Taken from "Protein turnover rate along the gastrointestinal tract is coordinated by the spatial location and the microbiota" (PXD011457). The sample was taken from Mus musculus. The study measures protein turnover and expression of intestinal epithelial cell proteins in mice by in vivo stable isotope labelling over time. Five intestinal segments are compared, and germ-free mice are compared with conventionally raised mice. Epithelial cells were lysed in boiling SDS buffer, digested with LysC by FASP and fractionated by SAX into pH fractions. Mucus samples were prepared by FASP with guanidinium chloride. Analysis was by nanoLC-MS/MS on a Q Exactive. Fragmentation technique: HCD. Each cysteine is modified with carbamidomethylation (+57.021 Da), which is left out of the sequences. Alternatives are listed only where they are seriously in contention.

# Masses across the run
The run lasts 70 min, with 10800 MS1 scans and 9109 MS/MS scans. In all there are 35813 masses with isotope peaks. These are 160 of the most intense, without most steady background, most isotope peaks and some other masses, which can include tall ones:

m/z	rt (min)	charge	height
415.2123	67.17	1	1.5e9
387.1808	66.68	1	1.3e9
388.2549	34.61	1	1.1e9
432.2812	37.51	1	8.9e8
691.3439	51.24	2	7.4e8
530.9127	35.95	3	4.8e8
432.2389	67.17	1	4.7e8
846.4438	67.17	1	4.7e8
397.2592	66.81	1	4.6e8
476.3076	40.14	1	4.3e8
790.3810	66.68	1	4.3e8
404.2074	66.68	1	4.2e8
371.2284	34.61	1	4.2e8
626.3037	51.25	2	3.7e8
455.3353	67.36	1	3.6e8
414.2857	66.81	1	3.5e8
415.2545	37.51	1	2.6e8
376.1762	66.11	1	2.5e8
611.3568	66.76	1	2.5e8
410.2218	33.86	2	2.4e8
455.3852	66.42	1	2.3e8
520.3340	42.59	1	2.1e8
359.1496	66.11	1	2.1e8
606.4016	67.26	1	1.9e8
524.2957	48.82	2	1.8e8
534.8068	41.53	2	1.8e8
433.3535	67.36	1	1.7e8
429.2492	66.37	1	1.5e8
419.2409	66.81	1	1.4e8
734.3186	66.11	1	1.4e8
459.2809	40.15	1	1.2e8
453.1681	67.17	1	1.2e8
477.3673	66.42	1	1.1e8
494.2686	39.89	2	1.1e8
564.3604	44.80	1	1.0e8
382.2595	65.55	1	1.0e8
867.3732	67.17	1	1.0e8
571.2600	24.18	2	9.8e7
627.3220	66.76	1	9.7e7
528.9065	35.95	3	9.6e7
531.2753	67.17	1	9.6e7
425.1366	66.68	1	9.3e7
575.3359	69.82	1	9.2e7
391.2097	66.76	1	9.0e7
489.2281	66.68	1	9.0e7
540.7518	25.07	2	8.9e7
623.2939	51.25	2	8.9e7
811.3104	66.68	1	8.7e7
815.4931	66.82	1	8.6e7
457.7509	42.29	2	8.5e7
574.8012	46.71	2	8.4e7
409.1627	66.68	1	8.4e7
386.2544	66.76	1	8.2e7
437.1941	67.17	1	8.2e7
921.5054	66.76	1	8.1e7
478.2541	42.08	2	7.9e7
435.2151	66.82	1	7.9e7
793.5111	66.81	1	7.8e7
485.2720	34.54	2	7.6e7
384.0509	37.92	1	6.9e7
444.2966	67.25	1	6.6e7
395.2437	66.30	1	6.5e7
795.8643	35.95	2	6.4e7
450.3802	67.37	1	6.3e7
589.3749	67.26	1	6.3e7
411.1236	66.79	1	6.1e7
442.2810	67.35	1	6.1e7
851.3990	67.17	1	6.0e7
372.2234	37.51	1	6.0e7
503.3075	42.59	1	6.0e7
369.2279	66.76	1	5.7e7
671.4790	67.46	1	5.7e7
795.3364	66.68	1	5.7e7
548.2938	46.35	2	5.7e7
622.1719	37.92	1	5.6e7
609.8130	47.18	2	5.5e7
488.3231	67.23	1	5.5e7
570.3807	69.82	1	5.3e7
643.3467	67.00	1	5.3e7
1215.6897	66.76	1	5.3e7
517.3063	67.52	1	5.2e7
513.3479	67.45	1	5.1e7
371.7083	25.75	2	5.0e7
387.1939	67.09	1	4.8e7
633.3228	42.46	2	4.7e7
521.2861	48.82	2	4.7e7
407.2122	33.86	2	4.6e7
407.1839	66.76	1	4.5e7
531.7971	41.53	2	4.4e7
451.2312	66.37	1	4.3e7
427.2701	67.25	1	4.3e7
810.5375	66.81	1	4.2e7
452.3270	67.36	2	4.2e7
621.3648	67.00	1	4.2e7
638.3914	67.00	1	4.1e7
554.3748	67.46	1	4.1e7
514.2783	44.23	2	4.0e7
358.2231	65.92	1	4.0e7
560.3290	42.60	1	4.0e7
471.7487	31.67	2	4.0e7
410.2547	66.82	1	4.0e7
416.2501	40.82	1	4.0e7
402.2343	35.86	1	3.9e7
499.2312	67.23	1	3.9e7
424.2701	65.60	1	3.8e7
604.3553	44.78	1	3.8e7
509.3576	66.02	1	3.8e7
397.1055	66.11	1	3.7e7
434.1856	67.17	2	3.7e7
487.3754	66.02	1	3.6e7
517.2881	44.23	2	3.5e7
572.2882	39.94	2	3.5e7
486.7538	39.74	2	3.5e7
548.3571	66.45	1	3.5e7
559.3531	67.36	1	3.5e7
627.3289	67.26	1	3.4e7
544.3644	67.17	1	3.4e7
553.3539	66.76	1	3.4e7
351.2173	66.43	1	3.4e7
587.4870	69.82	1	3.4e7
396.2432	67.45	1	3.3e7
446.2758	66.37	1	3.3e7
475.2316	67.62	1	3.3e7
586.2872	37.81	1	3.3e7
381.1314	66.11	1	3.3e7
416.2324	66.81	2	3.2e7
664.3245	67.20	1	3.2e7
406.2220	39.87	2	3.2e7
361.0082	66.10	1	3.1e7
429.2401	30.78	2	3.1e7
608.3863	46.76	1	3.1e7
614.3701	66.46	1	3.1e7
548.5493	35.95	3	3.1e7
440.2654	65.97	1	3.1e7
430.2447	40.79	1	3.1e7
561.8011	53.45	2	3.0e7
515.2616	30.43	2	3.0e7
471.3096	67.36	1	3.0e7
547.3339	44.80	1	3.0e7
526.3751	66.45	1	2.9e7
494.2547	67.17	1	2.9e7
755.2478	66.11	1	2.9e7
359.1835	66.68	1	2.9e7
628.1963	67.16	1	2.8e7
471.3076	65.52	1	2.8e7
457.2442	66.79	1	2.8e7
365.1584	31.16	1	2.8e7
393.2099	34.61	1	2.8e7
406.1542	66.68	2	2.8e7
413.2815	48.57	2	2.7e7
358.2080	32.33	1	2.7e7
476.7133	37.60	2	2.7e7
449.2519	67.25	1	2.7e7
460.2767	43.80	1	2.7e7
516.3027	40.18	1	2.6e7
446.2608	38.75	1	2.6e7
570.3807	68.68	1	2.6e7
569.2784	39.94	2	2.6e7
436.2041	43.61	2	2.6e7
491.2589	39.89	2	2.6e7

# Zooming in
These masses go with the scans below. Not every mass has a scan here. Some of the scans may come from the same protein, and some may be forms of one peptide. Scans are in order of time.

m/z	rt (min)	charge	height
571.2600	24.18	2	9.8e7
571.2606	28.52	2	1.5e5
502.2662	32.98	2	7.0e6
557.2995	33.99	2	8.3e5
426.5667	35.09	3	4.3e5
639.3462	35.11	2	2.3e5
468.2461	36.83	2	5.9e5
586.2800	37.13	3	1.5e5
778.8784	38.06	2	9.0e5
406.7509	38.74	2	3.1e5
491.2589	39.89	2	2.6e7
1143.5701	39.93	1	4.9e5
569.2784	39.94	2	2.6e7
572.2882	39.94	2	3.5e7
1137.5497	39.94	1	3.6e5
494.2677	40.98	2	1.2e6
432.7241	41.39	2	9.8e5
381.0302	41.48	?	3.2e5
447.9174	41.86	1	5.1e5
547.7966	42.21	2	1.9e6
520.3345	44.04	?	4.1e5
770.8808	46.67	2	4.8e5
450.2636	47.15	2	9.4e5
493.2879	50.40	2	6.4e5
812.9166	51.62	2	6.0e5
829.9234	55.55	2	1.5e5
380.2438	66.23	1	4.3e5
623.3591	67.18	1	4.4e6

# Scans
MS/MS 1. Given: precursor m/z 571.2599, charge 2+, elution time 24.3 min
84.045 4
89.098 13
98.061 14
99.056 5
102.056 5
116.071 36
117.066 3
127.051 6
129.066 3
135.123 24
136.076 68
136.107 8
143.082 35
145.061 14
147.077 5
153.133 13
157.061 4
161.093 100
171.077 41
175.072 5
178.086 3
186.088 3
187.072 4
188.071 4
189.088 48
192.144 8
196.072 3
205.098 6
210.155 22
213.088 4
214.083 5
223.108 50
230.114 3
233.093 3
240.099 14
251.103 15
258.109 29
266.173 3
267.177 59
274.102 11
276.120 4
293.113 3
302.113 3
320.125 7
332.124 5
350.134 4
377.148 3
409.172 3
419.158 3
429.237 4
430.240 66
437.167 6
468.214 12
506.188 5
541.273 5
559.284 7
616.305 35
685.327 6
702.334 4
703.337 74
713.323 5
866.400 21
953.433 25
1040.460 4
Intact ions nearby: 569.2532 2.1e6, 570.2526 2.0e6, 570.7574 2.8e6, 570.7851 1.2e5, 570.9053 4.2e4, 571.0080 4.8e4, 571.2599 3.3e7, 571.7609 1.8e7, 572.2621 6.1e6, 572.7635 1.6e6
Sequence: TSSYSGEYGGK(+6) (confidence 99%)
Protein: Zymogen granule membrane protein 16 (Zg16, Q8K0C5)
Identified fragments:
- 153.133: y1
- 210.155: y2
- 267.177: y3
- 430.240: y4
- 559.284: y5
- 616.305: y6
- 703.337: y7
- 866.400: y8
- 953.433: y9
- 1040.460: y10
- 189.088: b2
- 276.120: b3
- 135.123: y1-18
- 136.107: y1-17
- 192.144: y2-18
- 541.273: y5-18
- 685.327: y7-18
- 468.214: y9-18^2
- 171.077: b2-18
- 258.109: b3-18
- 161.093: a2
- 117.066: int(SG-28)
- 127.051: int(SG-18)
- 145.061: int(SG)
- 147.077: int(SS-28)
- 157.061: int(SS-18)
- 175.072: int(SS)
- 187.072: int(GE)
- 223.108: int(SY-28)
- 233.093: int(SY-18)
- 251.103: int(SY)
- 274.102: int(SGE)
- 293.113: int(EY)
- 332.124: int(GEY-18)
- 350.134: int(GEY)
- 437.167: int(YSGE)
- 84.045: Imm-E-18
- 102.056: Imm-E
- 136.076: Imm-Y

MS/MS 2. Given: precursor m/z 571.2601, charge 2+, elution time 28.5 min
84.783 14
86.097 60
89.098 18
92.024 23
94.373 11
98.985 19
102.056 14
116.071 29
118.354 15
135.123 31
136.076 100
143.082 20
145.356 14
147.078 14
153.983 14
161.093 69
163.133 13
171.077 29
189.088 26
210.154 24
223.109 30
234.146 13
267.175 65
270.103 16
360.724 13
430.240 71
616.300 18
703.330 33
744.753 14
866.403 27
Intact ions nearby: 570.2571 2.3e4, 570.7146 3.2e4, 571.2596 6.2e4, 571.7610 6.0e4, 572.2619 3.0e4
Same precursor as scan 1, but 4 min later. The peaks in common include that scan's b2, y2, y3, y4, y6, y7 and y8.
Sequence: TSSYSGEYGGK(+6) (confidence 99%)
Protein: Zymogen granule membrane protein 16 (Zg16, Q8K0C5)
Identified fragments:
- 210.154: y2
- 267.175: y3
- 430.240: y4
- 616.300: y6
- 703.330: y7
- 866.403: y8
- 189.088: b2
- 135.123: y1-18
- 171.077: b2-18
- 161.093: a2
- 102.056: Imm-E
- 136.076: Imm-Y

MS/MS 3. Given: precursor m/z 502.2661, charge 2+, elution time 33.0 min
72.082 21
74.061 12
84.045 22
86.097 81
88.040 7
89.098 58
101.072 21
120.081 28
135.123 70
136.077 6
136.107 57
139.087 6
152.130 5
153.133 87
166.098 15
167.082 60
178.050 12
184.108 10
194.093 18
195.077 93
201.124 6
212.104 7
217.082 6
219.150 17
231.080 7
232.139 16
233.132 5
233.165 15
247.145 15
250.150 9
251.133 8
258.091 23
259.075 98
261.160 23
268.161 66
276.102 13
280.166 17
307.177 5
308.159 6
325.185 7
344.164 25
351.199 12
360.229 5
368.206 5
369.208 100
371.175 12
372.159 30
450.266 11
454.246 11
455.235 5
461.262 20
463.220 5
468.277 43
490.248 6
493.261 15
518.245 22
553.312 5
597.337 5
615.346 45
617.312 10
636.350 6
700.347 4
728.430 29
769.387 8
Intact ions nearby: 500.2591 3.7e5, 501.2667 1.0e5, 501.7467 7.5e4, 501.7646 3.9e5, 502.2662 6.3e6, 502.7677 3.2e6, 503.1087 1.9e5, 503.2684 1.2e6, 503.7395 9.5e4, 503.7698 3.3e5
Sequence: QM(ox)IFVTDK(+6) (confidence 99%)
Protein: Zymogen granule membrane protein 16 (Zg16, Q8K0C5)
Identified fragments:
- 153.133: y1
- 268.161: y2
- 369.208: y3
- 468.277: y4
- 615.346: y5
- 728.430: y6
- 276.102: b2
- 135.123: y1-18
- 136.107: y1-17
- 250.150: y2-18
- 251.133: y2-17
- 351.199: y3-18
- 450.266: y4-18
- 597.337: y5-18
- 212.104: b2-64
- 258.091: b2-18
- 259.075: b2-17
- 325.185: b3-64
- 371.175: b3-18
- 372.159: b3-17
- 518.245: b4-18
- 617.312: b5-18
- 101.072: a1
- 493.261: parent-18^2
- 201.124: int(VT)
- 217.082: int(TD)
- 219.150: int(FV-28)
- 233.165: int(IF-28)
- 247.145: int(FV)
- 261.160: int(IF)
- 360.229: int(IFV)
- 463.220: int(FVTD)
- 72.082: Imm-V
- 74.061: Imm-T
- 84.045: Imm-Q-17
- 86.097: Imm-L/I
- 88.040: Imm-D
- 120.081: Imm-F

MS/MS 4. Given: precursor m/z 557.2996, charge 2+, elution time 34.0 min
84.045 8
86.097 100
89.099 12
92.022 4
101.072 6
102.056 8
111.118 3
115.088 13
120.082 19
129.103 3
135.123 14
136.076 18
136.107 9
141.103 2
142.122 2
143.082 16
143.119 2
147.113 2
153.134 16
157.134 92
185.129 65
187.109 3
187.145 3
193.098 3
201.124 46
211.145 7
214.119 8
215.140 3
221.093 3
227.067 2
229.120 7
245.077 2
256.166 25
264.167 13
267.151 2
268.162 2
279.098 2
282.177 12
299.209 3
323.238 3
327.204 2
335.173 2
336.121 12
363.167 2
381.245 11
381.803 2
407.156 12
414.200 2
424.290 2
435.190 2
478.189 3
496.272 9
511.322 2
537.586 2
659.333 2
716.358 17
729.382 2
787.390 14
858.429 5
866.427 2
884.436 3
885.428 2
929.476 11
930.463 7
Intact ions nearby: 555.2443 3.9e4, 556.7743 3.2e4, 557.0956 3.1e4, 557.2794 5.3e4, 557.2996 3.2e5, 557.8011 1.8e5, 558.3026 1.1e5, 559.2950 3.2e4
Sequence: ALAAAGYDVEK(+6) (confidence 99%)
Protein: Histone H1.2 (H1-2, P15864) (or a close relative)
Identified fragments:
- 153.134: y1
- 282.177: y2
- 381.245: y3
- 496.272: y4
- 659.333: y5
- 716.358: y6
- 787.390: y7
- 858.429: y8
- 929.476: y9
- 185.129: b2
- 256.166: b3
- 327.204: b4
- 135.123: y1-18
- 136.107: y1-17
- 264.167: y2-18
- 157.134: a2
- 299.209: a4
- 115.088: int(AA-28)
- 143.082: int(AA)
- 193.098: int(GY-28)
- 201.124: int(VE-28)
- 214.119: int(AAA)
- 221.093: int(GY)
- 229.120: int(VE)
- 279.098: int(YD)
- 336.121: int(GYD)
- 363.167: int(AAGY)
- 407.156: int(AGYD)
- 435.190: int(GYDV)
- 84.045: Imm-E-18
- 86.097: Imm-L/I
- 102.056: Imm-E
- 136.076: Imm-Y

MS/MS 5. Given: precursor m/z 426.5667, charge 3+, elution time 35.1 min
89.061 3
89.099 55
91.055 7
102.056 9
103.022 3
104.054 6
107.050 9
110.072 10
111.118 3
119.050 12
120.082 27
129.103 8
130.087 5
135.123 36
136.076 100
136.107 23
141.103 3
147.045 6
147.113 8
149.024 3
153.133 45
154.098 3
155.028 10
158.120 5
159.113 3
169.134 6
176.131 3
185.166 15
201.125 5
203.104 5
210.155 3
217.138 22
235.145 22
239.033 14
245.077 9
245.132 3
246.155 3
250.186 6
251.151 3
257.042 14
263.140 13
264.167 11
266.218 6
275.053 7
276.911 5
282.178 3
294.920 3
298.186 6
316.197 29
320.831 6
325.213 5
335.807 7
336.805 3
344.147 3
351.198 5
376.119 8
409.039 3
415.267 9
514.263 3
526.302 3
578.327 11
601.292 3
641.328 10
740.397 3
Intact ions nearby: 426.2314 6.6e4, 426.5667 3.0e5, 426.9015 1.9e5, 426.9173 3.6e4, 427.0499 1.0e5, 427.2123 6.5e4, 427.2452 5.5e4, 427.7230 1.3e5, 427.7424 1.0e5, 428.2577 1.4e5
Sequence: K(+6)ESYSVYVYK(+6) (confidence 99%)
Protein: Histone H2B type 1-F/J/L (H2bc7, P10853) (or a close relative)
Identified fragments:
- 153.133: y1
- 316.197: y2
- 415.267: y3
- 578.327: y4
- 264.167: b2
- 351.198: b3
- 514.263: b4
- 601.292: b5
- 135.123: y1-18
- 136.107: y1-17
- 298.186: y2-18
- 246.155: b2-18
- 102.056: Imm-E
- 136.076: Imm-Y

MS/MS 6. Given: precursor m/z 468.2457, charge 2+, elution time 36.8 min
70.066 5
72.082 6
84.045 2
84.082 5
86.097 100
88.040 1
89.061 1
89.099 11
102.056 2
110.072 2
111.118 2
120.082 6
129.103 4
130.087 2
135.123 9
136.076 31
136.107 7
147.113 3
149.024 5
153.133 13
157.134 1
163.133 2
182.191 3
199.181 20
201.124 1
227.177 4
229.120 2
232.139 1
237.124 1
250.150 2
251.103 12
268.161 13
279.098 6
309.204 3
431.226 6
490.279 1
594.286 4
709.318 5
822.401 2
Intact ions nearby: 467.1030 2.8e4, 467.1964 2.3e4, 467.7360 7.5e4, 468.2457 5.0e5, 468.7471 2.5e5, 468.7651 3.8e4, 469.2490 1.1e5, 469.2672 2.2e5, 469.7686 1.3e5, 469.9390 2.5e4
Sequence: LLDYYDK(+6) (confidence 99%)
Protein: Malonate--CoA ligase ACSF3, mitochondrial (Acsf3, Q3URE1)
Identified fragments:
- 153.133: y1
- 268.161: y2
- 431.226: y3
- 594.286: y4
- 709.318: y5
- 822.401: y6
- 227.177: b2
- 135.123: y1-18
- 136.107: y1-17
- 250.150: y2-18
- 199.181: a2
- 201.124: int(LD-28)
- 229.120: int(LD)
- 251.103: int(DY-28)
- 279.098: int(DY)
- 86.097: Imm-L/I
- 88.040: Imm-D
- 136.076: Imm-Y

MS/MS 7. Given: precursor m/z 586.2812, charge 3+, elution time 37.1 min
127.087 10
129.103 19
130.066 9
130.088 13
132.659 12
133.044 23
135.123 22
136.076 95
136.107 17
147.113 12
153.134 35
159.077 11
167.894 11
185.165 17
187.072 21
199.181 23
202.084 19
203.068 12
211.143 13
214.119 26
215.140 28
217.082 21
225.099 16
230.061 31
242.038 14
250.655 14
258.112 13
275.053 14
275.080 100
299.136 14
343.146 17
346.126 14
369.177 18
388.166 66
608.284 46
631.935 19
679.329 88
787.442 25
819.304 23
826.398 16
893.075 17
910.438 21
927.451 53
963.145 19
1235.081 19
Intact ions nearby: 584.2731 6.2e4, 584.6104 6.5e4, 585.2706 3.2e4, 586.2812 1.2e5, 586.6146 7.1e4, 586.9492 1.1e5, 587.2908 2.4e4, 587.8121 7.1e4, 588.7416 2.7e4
Sequence: CNIINSQTFAACHSK(+6) (confidence 99%)
Protein: Mucin-6 (Muc6, Q80T03)
Identified fragments:
- 153.134: y1
- 608.284: y5
- 679.329: y6
- 826.398: y7
- 927.451: y8
- 275.080: b2
- 388.166: b3
- 135.123: y1-18
- 136.107: y1-17
- 133.044: a1

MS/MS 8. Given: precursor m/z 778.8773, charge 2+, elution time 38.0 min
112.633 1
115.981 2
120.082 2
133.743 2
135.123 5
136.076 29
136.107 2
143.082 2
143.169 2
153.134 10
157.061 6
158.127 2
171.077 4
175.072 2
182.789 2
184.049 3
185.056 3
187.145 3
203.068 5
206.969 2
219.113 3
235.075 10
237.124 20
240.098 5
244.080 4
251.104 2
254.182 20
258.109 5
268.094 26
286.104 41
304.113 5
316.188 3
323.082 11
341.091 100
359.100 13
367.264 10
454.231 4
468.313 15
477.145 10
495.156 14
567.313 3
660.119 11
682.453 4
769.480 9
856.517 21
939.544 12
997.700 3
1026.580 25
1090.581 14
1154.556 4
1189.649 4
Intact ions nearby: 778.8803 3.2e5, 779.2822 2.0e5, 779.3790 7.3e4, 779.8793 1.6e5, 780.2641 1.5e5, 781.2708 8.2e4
Sequence: DSTYSM(ox)SSTLTLTK(+6) (confidence 99%)
Protein: Immunoglobulin kappa constant (Igkc, P01837)
Identified fragments:
- 153.134: y1
- 254.182: y2
- 367.264: y3
- 468.313: y4
- 682.453: y6
- 769.480: y7
- 856.517: y8
- 1090.581: y10
- 203.068: b2
- 304.113: b3
- 135.123: y1-18
- 136.107: y1-17
- 939.544: y9-64
- 1026.580: y10-64
- 1189.649: y11-64
- 185.056: b2-18
- 286.104: b3-18
- 175.072: a2
- 316.188: int(TLT)
- 136.076: Imm-Y

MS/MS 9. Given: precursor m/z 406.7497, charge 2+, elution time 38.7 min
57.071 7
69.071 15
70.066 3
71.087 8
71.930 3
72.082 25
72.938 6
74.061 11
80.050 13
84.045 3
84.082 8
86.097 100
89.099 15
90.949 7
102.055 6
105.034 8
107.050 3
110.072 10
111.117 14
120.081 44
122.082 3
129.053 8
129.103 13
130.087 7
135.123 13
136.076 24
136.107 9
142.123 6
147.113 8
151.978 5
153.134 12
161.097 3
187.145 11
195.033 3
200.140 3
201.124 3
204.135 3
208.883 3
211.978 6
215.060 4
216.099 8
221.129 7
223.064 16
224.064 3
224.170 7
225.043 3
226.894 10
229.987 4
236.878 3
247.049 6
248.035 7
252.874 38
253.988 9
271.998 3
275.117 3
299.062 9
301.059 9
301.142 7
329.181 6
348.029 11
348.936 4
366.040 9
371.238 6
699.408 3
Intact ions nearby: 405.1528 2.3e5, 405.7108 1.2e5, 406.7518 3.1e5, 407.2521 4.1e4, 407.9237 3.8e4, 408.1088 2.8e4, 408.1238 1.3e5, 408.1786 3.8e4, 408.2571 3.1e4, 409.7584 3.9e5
Sequence: ITNLFAK(+6) (confidence 50%); or something else (confidence 50%)
Protein: Serpin B11 (Serpinb11, Q9CQV3), if the peptide is right
Identified fragments:
- 153.134: y1
- 224.170: y2
- 371.238: y3
- 699.408: y6
- 329.181: b3
- 135.123: y1-18
- 136.107: y1-17
- 187.145: a2
- 74.061: Imm-T
- 86.097: Imm-L/I
- 120.081: Imm-F

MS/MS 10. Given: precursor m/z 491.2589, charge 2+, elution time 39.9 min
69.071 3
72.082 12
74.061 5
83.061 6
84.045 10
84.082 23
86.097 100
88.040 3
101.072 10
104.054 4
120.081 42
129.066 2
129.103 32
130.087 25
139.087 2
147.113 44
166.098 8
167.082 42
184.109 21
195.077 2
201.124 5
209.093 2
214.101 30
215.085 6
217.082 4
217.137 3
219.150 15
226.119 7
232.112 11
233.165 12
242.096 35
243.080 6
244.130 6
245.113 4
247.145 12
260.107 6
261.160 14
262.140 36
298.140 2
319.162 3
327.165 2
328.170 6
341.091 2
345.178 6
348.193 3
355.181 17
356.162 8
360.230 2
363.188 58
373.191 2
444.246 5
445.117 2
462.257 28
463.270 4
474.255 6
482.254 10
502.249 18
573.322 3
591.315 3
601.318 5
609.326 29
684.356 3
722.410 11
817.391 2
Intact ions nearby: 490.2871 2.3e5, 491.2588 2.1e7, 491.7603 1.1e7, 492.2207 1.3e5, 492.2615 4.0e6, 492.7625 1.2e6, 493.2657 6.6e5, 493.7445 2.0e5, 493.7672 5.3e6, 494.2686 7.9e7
Sequence: QMIFVTDK (confidence 99%)
Protein: Zymogen granule membrane protein 16 (Zg16, Q8K0C5)
Identified fragments:
- 147.113: y1
- 262.140: y2
- 363.188: y3
- 462.257: y4
- 609.326: y5
- 722.410: y6
- 260.107: b2
- 373.191: b3
- 129.103: y1-18
- 130.087: y1-17
- 244.130: y2-18
- 245.113: y2-17
- 345.178: y3-18
- 444.246: y4-18
- 591.315: y5-18
- 242.096: b2-18
- 243.080: b2-17
- 355.181: b3-18
- 356.162: b3-17
- 502.249: b4-18
- 601.318: b5-18
- 817.391: b7-18
- 101.072: a1
- 232.112: a2
- 482.254: parent-18^2
- 201.124: int(VT)
- 217.082: int(TD)
- 219.150: int(FV-28)
- 233.165: int(IF-28)
- 247.145: int(FV)
- 261.160: int(IF)
- 348.193: int(FVT)
- 360.230: int(IFV)
- 72.082: Imm-V
- 74.061: Imm-T
- 84.045: Imm-Q-17
- 84.082: Imm-K-17
- 86.097: Imm-L/I
- 88.040: Imm-D
- 104.054: Imm-M
- 120.081: Imm-F

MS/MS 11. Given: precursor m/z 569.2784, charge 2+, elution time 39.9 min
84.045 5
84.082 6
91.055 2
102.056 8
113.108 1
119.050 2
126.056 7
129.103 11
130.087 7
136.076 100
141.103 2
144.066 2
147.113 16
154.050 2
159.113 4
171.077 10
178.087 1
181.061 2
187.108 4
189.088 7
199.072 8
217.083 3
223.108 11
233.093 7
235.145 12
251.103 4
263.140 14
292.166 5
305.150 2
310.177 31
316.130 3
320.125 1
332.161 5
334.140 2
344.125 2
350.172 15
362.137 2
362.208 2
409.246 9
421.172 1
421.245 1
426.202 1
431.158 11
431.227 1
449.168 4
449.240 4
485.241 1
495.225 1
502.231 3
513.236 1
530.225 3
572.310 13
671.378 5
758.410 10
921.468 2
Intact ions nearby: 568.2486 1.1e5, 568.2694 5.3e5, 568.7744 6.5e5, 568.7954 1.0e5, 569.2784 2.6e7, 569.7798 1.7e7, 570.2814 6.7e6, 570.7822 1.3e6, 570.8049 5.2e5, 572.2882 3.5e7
Sequence: ESYSVYVYK (confidence 99%)
Protein: Histone H2B type 1-F/J/L (H2bc7, P10853) (or a close relative)
Identified fragments:
- 147.113: y1
- 310.177: y2
- 409.246: y3
- 572.310: y4
- 671.378: y5
- 758.410: y6
- 921.468: y7
- 217.083: b2
- 129.103: y1-18
- 130.087: y1-17
- 292.166: y2-18
- 199.072: b2-18
- 362.137: b3-18
- 449.168: b4-18
- 102.056: a1
- 189.088: a2
- 159.113: int(SV-28)
- 187.108: int(SV)
- 223.108: int(SY-28)
- 233.093: int(SY-18)
- 235.145: int(VY-28)
- 251.103: int(SY)
- 263.140: int(VY)
- 332.161: int(YSV-18)
- 350.172: int(YSV)
- 362.208: int(VYV)
- 426.202: int(YVY)
- 449.240: int(SVYV)
- 513.236: int(YSVY)
- 84.045: Imm-E-18
- 84.082: Imm-K-17
- 136.076: Imm-Y

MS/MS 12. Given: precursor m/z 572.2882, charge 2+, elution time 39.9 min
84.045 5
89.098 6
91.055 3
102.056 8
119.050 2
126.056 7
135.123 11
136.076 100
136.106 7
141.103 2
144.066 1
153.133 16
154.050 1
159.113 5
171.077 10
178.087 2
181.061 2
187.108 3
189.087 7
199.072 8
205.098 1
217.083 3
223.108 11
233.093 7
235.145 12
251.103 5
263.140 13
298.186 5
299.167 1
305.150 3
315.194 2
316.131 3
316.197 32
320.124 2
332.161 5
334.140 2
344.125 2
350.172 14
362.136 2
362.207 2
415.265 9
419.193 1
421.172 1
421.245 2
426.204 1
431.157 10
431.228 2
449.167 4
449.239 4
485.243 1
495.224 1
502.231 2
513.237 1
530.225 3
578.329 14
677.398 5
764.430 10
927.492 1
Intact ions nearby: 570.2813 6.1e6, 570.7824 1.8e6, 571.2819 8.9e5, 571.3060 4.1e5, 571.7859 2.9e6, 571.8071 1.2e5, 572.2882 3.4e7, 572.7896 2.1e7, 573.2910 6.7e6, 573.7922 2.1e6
Against scan 11, the neutral mass is about 6.02 Da heavier. The peaks in common include scan 11's b2. Shifted by that mass: scan 11's y1 to 153.133, y2 to 316.197, y3 to 415.265, y4 to 578.329, y5 to 677.398.
Sequence: ESYSVYVYK(+6) (confidence 99%)
Protein: Histone H2B type 1-F/J/L (H2bc7, P10853) (or a close relative)
Identified fragments:
- 153.133: y1
- 316.197: y2
- 415.265: y3
- 578.329: y4
- 677.398: y5
- 764.430: y6
- 927.492: y7
- 217.083: b2
- 135.123: y1-18
- 136.106: y1-17
- 298.186: y2-18
- 299.167: y2-17
- 199.072: b2-18
- 362.136: b3-18
- 449.167: b4-18
- 102.056: a1
- 189.087: a2
- 159.113: int(SV-28)
- 187.108: int(SV)
- 223.108: int(SY-28)
- 233.093: int(SY-18)
- 235.145: int(VY-28)
- 251.103: int(SY)
- 263.140: int(VY)
- 332.161: int(YSV-18)
- 350.172: int(YSV)
- 362.207: int(VYV)
- 426.204: int(YVY)
- 449.239: int(SVYV)
- 513.237: int(YSVY)
- 84.045: Imm-E-18
- 136.076: Imm-Y

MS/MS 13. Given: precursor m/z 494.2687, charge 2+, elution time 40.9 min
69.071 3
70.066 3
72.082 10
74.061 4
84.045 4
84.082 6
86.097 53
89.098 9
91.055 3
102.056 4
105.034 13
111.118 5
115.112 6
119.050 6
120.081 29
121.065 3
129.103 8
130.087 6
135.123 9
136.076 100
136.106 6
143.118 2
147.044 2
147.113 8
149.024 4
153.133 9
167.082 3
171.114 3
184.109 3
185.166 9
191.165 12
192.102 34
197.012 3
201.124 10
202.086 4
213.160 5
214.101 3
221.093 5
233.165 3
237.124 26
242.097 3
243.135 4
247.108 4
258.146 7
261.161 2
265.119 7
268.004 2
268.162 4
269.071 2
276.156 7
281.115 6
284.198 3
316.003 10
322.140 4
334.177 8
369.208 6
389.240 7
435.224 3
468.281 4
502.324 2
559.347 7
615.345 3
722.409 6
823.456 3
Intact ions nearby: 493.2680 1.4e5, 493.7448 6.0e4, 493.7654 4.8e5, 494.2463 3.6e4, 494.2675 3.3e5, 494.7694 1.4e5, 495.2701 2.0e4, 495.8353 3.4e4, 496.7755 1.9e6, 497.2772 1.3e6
Compared with scan 10, this peptide measures about 6.02 Da heavier. Moved by the same mass: scan 10's y1 to 153.133, y2 to 268.162, y3 to 369.208, y4 to 468.281, y5 to 615.345.
Sequence: QMIFVTDK(+6) (confidence 85%); or something else (confidence 15%)
Protein: Zymogen granule membrane protein 16 (Zg16, Q8K0C5)
Identified fragments:
- 153.133: y1
- 268.162: y2
- 369.208: y3
- 468.281: y4
- 615.345: y5
- 135.123: y1-18
- 136.106: y1-17
- 242.097: b2-18
- 72.082: Imm-V
- 74.061: Imm-T
- 84.045: Imm-Q-17
- 86.097: Imm-L/I
- 120.081: Imm-F

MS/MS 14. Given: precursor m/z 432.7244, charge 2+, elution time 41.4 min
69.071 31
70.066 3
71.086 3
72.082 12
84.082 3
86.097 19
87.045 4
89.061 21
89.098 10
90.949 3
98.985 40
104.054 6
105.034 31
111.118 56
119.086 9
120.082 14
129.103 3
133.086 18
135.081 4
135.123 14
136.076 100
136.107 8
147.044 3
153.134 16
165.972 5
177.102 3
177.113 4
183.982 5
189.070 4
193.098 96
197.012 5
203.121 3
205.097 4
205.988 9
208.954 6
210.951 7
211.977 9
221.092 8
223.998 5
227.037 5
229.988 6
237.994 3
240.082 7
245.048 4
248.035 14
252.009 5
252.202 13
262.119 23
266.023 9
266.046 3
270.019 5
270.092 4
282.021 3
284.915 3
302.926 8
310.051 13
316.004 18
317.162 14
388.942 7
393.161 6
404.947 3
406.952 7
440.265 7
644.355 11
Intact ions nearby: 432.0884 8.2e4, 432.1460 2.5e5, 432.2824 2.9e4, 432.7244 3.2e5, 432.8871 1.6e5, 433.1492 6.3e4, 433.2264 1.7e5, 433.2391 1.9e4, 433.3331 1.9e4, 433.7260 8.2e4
Sequence: GYGFGMVK(+6) (confidence 50%); or something else (confidence 50%)
Protein: Non-selective voltage-gated ion channel VDAC3 (Vdac3, Q60931), if the peptide is right
Identified fragments:
- 153.134: y1
- 252.202: y2
- 440.265: y4
- 644.355: y6
- 221.092: b2
- 135.123: y1-18
- 136.107: y1-17
- 193.098: a2
- 262.119: int(GFG)
- 393.161: int(GFGM)
- 72.082: Imm-V
- 104.054: Imm-M
- 120.082: Imm-F
- 136.076: Imm-Y

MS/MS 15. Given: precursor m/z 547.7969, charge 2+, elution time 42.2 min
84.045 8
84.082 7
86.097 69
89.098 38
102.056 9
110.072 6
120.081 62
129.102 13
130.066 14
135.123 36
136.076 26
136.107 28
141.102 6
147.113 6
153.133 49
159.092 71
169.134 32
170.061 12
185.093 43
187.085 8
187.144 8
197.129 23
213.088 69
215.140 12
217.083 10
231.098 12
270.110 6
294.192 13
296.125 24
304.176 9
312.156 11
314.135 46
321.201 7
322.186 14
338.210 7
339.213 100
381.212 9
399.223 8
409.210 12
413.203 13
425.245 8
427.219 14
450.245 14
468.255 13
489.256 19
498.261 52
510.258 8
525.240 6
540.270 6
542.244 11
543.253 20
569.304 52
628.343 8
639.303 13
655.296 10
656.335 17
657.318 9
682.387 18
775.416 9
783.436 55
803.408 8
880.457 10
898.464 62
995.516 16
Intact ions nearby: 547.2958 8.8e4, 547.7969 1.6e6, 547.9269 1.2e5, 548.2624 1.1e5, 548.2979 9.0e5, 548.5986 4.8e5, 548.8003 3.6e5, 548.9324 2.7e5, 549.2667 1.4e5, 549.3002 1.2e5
Sequence: VPDTITEWK(+6) (confidence 99%)
Protein: Pregnancy zone protein (Pzp, Q61838) (or a close relative)
Identified fragments:
- 153.133: y1
- 339.213: y2
- 468.255: y3
- 569.304: y4
- 682.387: y5
- 783.436: y6
- 898.464: y7
- 995.516: y8
- 498.261: y8^2
- 197.129: b2
- 312.156: b3
- 413.203: b4
- 135.123: y1-18
- 136.107: y1-17
- 321.201: y2-18
- 322.186: y2-17
- 450.245: y3-18
- 880.457: y7-18
- 489.256: y8-18^2
- 169.134: a2
- 185.093: int(PD-28)
- 187.144: int(TI-28)
- 213.088: int(PD)
- 215.140: int(TI)
- 217.083: int(DT)
- 231.098: int(TE)
- 296.125: int(PDT-18)
- 314.135: int(PDT)
- 427.219: int(PDTI)
- 84.045: Imm-E-18
- 86.097: Imm-L/I
- 102.056: Imm-E
- 159.092: Imm-W

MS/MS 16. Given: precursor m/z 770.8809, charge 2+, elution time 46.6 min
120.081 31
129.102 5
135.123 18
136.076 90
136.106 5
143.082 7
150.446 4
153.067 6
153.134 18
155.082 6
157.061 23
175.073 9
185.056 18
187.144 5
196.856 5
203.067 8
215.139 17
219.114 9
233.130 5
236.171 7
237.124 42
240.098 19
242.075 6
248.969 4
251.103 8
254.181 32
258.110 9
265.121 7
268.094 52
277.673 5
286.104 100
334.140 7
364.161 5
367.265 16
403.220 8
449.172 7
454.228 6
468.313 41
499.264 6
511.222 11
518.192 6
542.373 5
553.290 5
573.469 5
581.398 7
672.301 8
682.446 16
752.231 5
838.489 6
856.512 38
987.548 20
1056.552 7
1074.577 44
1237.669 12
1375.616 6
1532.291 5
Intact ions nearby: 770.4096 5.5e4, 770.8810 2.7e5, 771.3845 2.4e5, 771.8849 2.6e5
Relative to scan 8, the neutral mass is about 15.99 Da lighter. Shared peaks include that scan's b2, y1, y2, y3, y4, y6 and y8. Shifted by that mass: scan 8's y10 to 1074.577.
Sequence: DSTYSMSSTLTLTK(+6) (confidence 99%)
Protein: Immunoglobulin kappa constant (Igkc, P01837)
Identified fragments:
- 153.134: y1
- 254.181: y2
- 367.265: y3
- 468.313: y4
- 581.398: y5
- 682.446: y6
- 856.512: y8
- 987.548: y9
- 1074.577: y10
- 203.067: b2
- 135.123: y1-18
- 136.106: y1-17
- 236.171: y2-18
- 185.056: b2-18
- 286.104: b3-18
- 449.172: b4-18
- 175.073: a2
- 187.144: int(TL-28)
- 215.139: int(TL)
- 237.124: int(TY-28)
- 251.103: int(YS)
- 265.121: int(TY)
- 403.220: int(STLT)
- 136.076: Imm-Y

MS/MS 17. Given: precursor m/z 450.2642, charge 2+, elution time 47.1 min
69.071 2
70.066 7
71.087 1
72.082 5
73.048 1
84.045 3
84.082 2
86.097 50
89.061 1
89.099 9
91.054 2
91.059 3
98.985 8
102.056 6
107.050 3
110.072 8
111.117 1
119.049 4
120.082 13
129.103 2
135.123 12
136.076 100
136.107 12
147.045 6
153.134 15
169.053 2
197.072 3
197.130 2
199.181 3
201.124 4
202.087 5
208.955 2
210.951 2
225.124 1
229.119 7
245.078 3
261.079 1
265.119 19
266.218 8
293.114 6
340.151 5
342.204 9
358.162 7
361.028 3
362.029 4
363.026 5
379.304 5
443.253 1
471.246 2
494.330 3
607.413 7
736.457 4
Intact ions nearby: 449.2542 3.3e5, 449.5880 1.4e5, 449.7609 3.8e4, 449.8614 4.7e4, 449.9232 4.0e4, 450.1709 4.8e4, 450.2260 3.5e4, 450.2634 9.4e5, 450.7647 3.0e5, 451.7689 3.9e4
Sequence: EYIDLLK(+6) (confidence 95%)
Protein: Homeodomain-interacting protein kinase 1 (Hipk1, O88904)
Identified fragments:
- 153.134: y1
- 266.218: y2
- 379.304: y3
- 494.330: y4
- 607.413: y5
- 293.114: b2
- 135.123: y1-18
- 136.107: y1-17
- 102.056: a1
- 265.119: a2
- 201.124: int(ID-28)
- 229.119: int(ID)
- 342.204: int(IDL)
- 84.045: Imm-E-18
- 86.097: Imm-L/I
- 136.076: Imm-Y

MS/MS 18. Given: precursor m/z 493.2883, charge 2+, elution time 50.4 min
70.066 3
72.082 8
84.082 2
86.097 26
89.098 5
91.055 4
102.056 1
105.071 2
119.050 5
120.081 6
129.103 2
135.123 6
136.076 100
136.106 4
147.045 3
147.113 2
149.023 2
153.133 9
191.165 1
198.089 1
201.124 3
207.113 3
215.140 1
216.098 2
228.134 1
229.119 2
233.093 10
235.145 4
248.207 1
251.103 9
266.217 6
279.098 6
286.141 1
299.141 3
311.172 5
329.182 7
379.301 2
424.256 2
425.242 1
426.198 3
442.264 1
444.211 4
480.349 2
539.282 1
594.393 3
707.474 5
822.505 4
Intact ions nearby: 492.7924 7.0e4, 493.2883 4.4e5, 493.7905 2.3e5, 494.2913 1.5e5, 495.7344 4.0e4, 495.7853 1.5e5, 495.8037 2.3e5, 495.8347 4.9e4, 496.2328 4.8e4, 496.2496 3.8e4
Sequence: YDLNTLLK(+6) (confidence 99%)
Protein: Serpin B11 (Serpinb11, Q9CQV3)
Identified fragments:
- 153.133: y1
- 266.217: y2
- 379.301: y3
- 480.349: y4
- 594.393: y5
- 707.474: y6
- 822.505: y7
- 279.098: b2
- 135.123: y1-18
- 136.106: y1-17
- 248.207: y2-18
- 251.103: a2
- 198.089: int(NT-18)
- 201.124: int(DL-28)
- 215.140: int(TL)
- 216.098: int(NT)
- 228.134: int(LN)
- 229.119: int(DL)
- 311.172: int(LNT-18)
- 329.182: int(LNT)
- 442.264: int(LNTL)
- 444.211: int(DLNT)
- 86.097: Imm-L/I
- 136.076: Imm-Y

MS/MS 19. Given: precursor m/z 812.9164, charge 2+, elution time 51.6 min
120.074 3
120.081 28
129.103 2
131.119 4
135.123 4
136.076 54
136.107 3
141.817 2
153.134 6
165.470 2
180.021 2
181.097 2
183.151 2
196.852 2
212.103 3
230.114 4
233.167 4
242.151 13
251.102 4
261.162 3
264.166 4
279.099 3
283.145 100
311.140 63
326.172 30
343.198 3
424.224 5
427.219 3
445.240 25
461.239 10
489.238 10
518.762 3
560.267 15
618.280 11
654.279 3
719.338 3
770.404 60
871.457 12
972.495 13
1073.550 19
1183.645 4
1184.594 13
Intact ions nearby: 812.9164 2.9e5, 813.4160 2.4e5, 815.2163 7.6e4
Sequence: YFLQTTTPLDYEK(+6) (confidence 99%)
Protein: Protocadherin 1 (Pcdh1, F7BJK1)
Identified fragments:
- 153.134: y1
- 445.240: y3
- 560.267: y4
- 770.404: y6
- 871.457: y7
- 972.495: y8
- 1073.550: y9
- 311.140: b2
- 424.224: b3
- 135.123: y1-18
- 136.107: y1-17
- 264.166: y2-18
- 283.145: a2
- 212.103: int(QT-18)
- 230.114: int(QT)
- 233.167: int(FL-28)
- 242.151: int(LQ)
- 251.102: int(DY-28)
- 261.162: int(FL)
- 279.099: int(DY)
- 326.172: int(PLD)
- 343.198: int(LQT)
- 427.219: int(TPLD)
- 489.238: int(PLDY)
- 618.280: int(PLDYE)
- 120.081: Imm-F
- 136.076: Imm-Y

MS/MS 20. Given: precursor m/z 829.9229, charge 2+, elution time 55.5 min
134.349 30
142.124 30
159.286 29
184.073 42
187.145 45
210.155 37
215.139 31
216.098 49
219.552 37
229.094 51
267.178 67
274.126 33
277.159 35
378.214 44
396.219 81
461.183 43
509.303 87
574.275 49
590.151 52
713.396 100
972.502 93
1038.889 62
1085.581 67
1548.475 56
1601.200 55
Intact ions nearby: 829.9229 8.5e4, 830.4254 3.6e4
Sequence: ITNNMICVGFLEGGK(+6) (confidence 99%)
Protein: Anionic trypsin-2 (Prss2, P07146) (or a close relative)
Identified fragments:
- 210.155: y2
- 267.178: y3
- 396.219: y4
- 509.303: y5
- 713.396: y7
- 972.502: y9
- 1085.581: y10
- 215.139: b2
- 574.275: b5
- 378.214: y4-18
- 187.145: a2
- 216.098: int(TN)
- 229.094: int(NN)
- 274.126: int(IC)
- 461.183: int(TNNM)

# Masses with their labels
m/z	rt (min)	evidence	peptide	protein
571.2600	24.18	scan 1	TSSYSGEYGGK(+6)	Zg16
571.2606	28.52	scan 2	TSSYSGEYGGK(+6)	Zg16
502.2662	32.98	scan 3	QM(ox)IFVTDK(+6)	Zg16
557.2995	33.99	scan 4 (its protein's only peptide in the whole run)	ALAAAGYDVEK(+6)	H1-2 (or a close relative) (rests on one peptide)
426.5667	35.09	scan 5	K(+6)ESYSVYVYK(+6)	H2bc7 (or a close relative)
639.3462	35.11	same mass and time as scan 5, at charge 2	K(+6)ESYSVYVYK(+6)	H2bc7 (or a close relative)
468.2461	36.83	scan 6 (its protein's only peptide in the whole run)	LLDYYDK(+6)	Acsf3 (rests on one peptide)
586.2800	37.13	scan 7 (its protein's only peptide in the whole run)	CNIINSQTFAACHSK(+6)	Muc6 (rests on one peptide)
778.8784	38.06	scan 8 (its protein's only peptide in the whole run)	DSTYSM(ox)SSTLTLTK(+6)	Igkc (rests on one peptide)
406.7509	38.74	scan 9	ITNLFAK(+6) (uncertain)	Serpinb11, if the peptide is right
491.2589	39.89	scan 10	QMIFVTDK	Zg16
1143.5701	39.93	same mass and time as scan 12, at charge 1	ESYSVYVYK(+6)	H2bc7 (or a close relative)
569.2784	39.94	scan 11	ESYSVYVYK	H2bc7 (or a close relative)
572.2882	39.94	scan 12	ESYSVYVYK(+6)	H2bc7 (or a close relative)
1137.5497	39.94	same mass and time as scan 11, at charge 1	ESYSVYVYK	H2bc7 (or a close relative)
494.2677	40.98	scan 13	QMIFVTDK(+6)	Zg16
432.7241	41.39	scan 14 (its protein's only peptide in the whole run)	GYGFGMVK(+6) (uncertain)	Vdac3, if the peptide is right (rests on one peptide)
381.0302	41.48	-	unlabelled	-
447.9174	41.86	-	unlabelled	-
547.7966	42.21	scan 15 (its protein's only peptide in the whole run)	VPDTITEWK(+6)	Pzp (or a close relative) (rests on one peptide)
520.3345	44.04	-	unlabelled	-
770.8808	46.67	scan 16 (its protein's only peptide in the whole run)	DSTYSMSSTLTLTK(+6)	Igkc (rests on one peptide)
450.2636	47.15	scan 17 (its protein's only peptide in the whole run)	EYIDLLK(+6)	Hipk1 (rests on one peptide)
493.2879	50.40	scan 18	YDLNTLLK(+6)	Serpinb11
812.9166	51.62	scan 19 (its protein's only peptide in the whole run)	YFLQTTTPLDYEK(+6)	Pcdh1 (rests on one peptide)
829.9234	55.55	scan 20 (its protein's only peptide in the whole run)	ITNNMICVGFLEGGK(+6)	Prss2 (or a close relative) (rests on one peptide)
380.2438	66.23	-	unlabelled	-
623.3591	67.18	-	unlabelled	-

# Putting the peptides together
- Scans 1, 2, 3, 10 and 13: 2 peptides of Zymogen granule membrane protein 16 (Zg16, Q8K0C5). These scans cover residues 23-33 and 107-114 of its 167 residues.
- Scans 5, 11 and 12: 2 peptides of Histone H2B type 1-F/J/L (H2bc7, P10853). These scans cover residues 35-44 of its 126 residues. Each could also come from a close relative.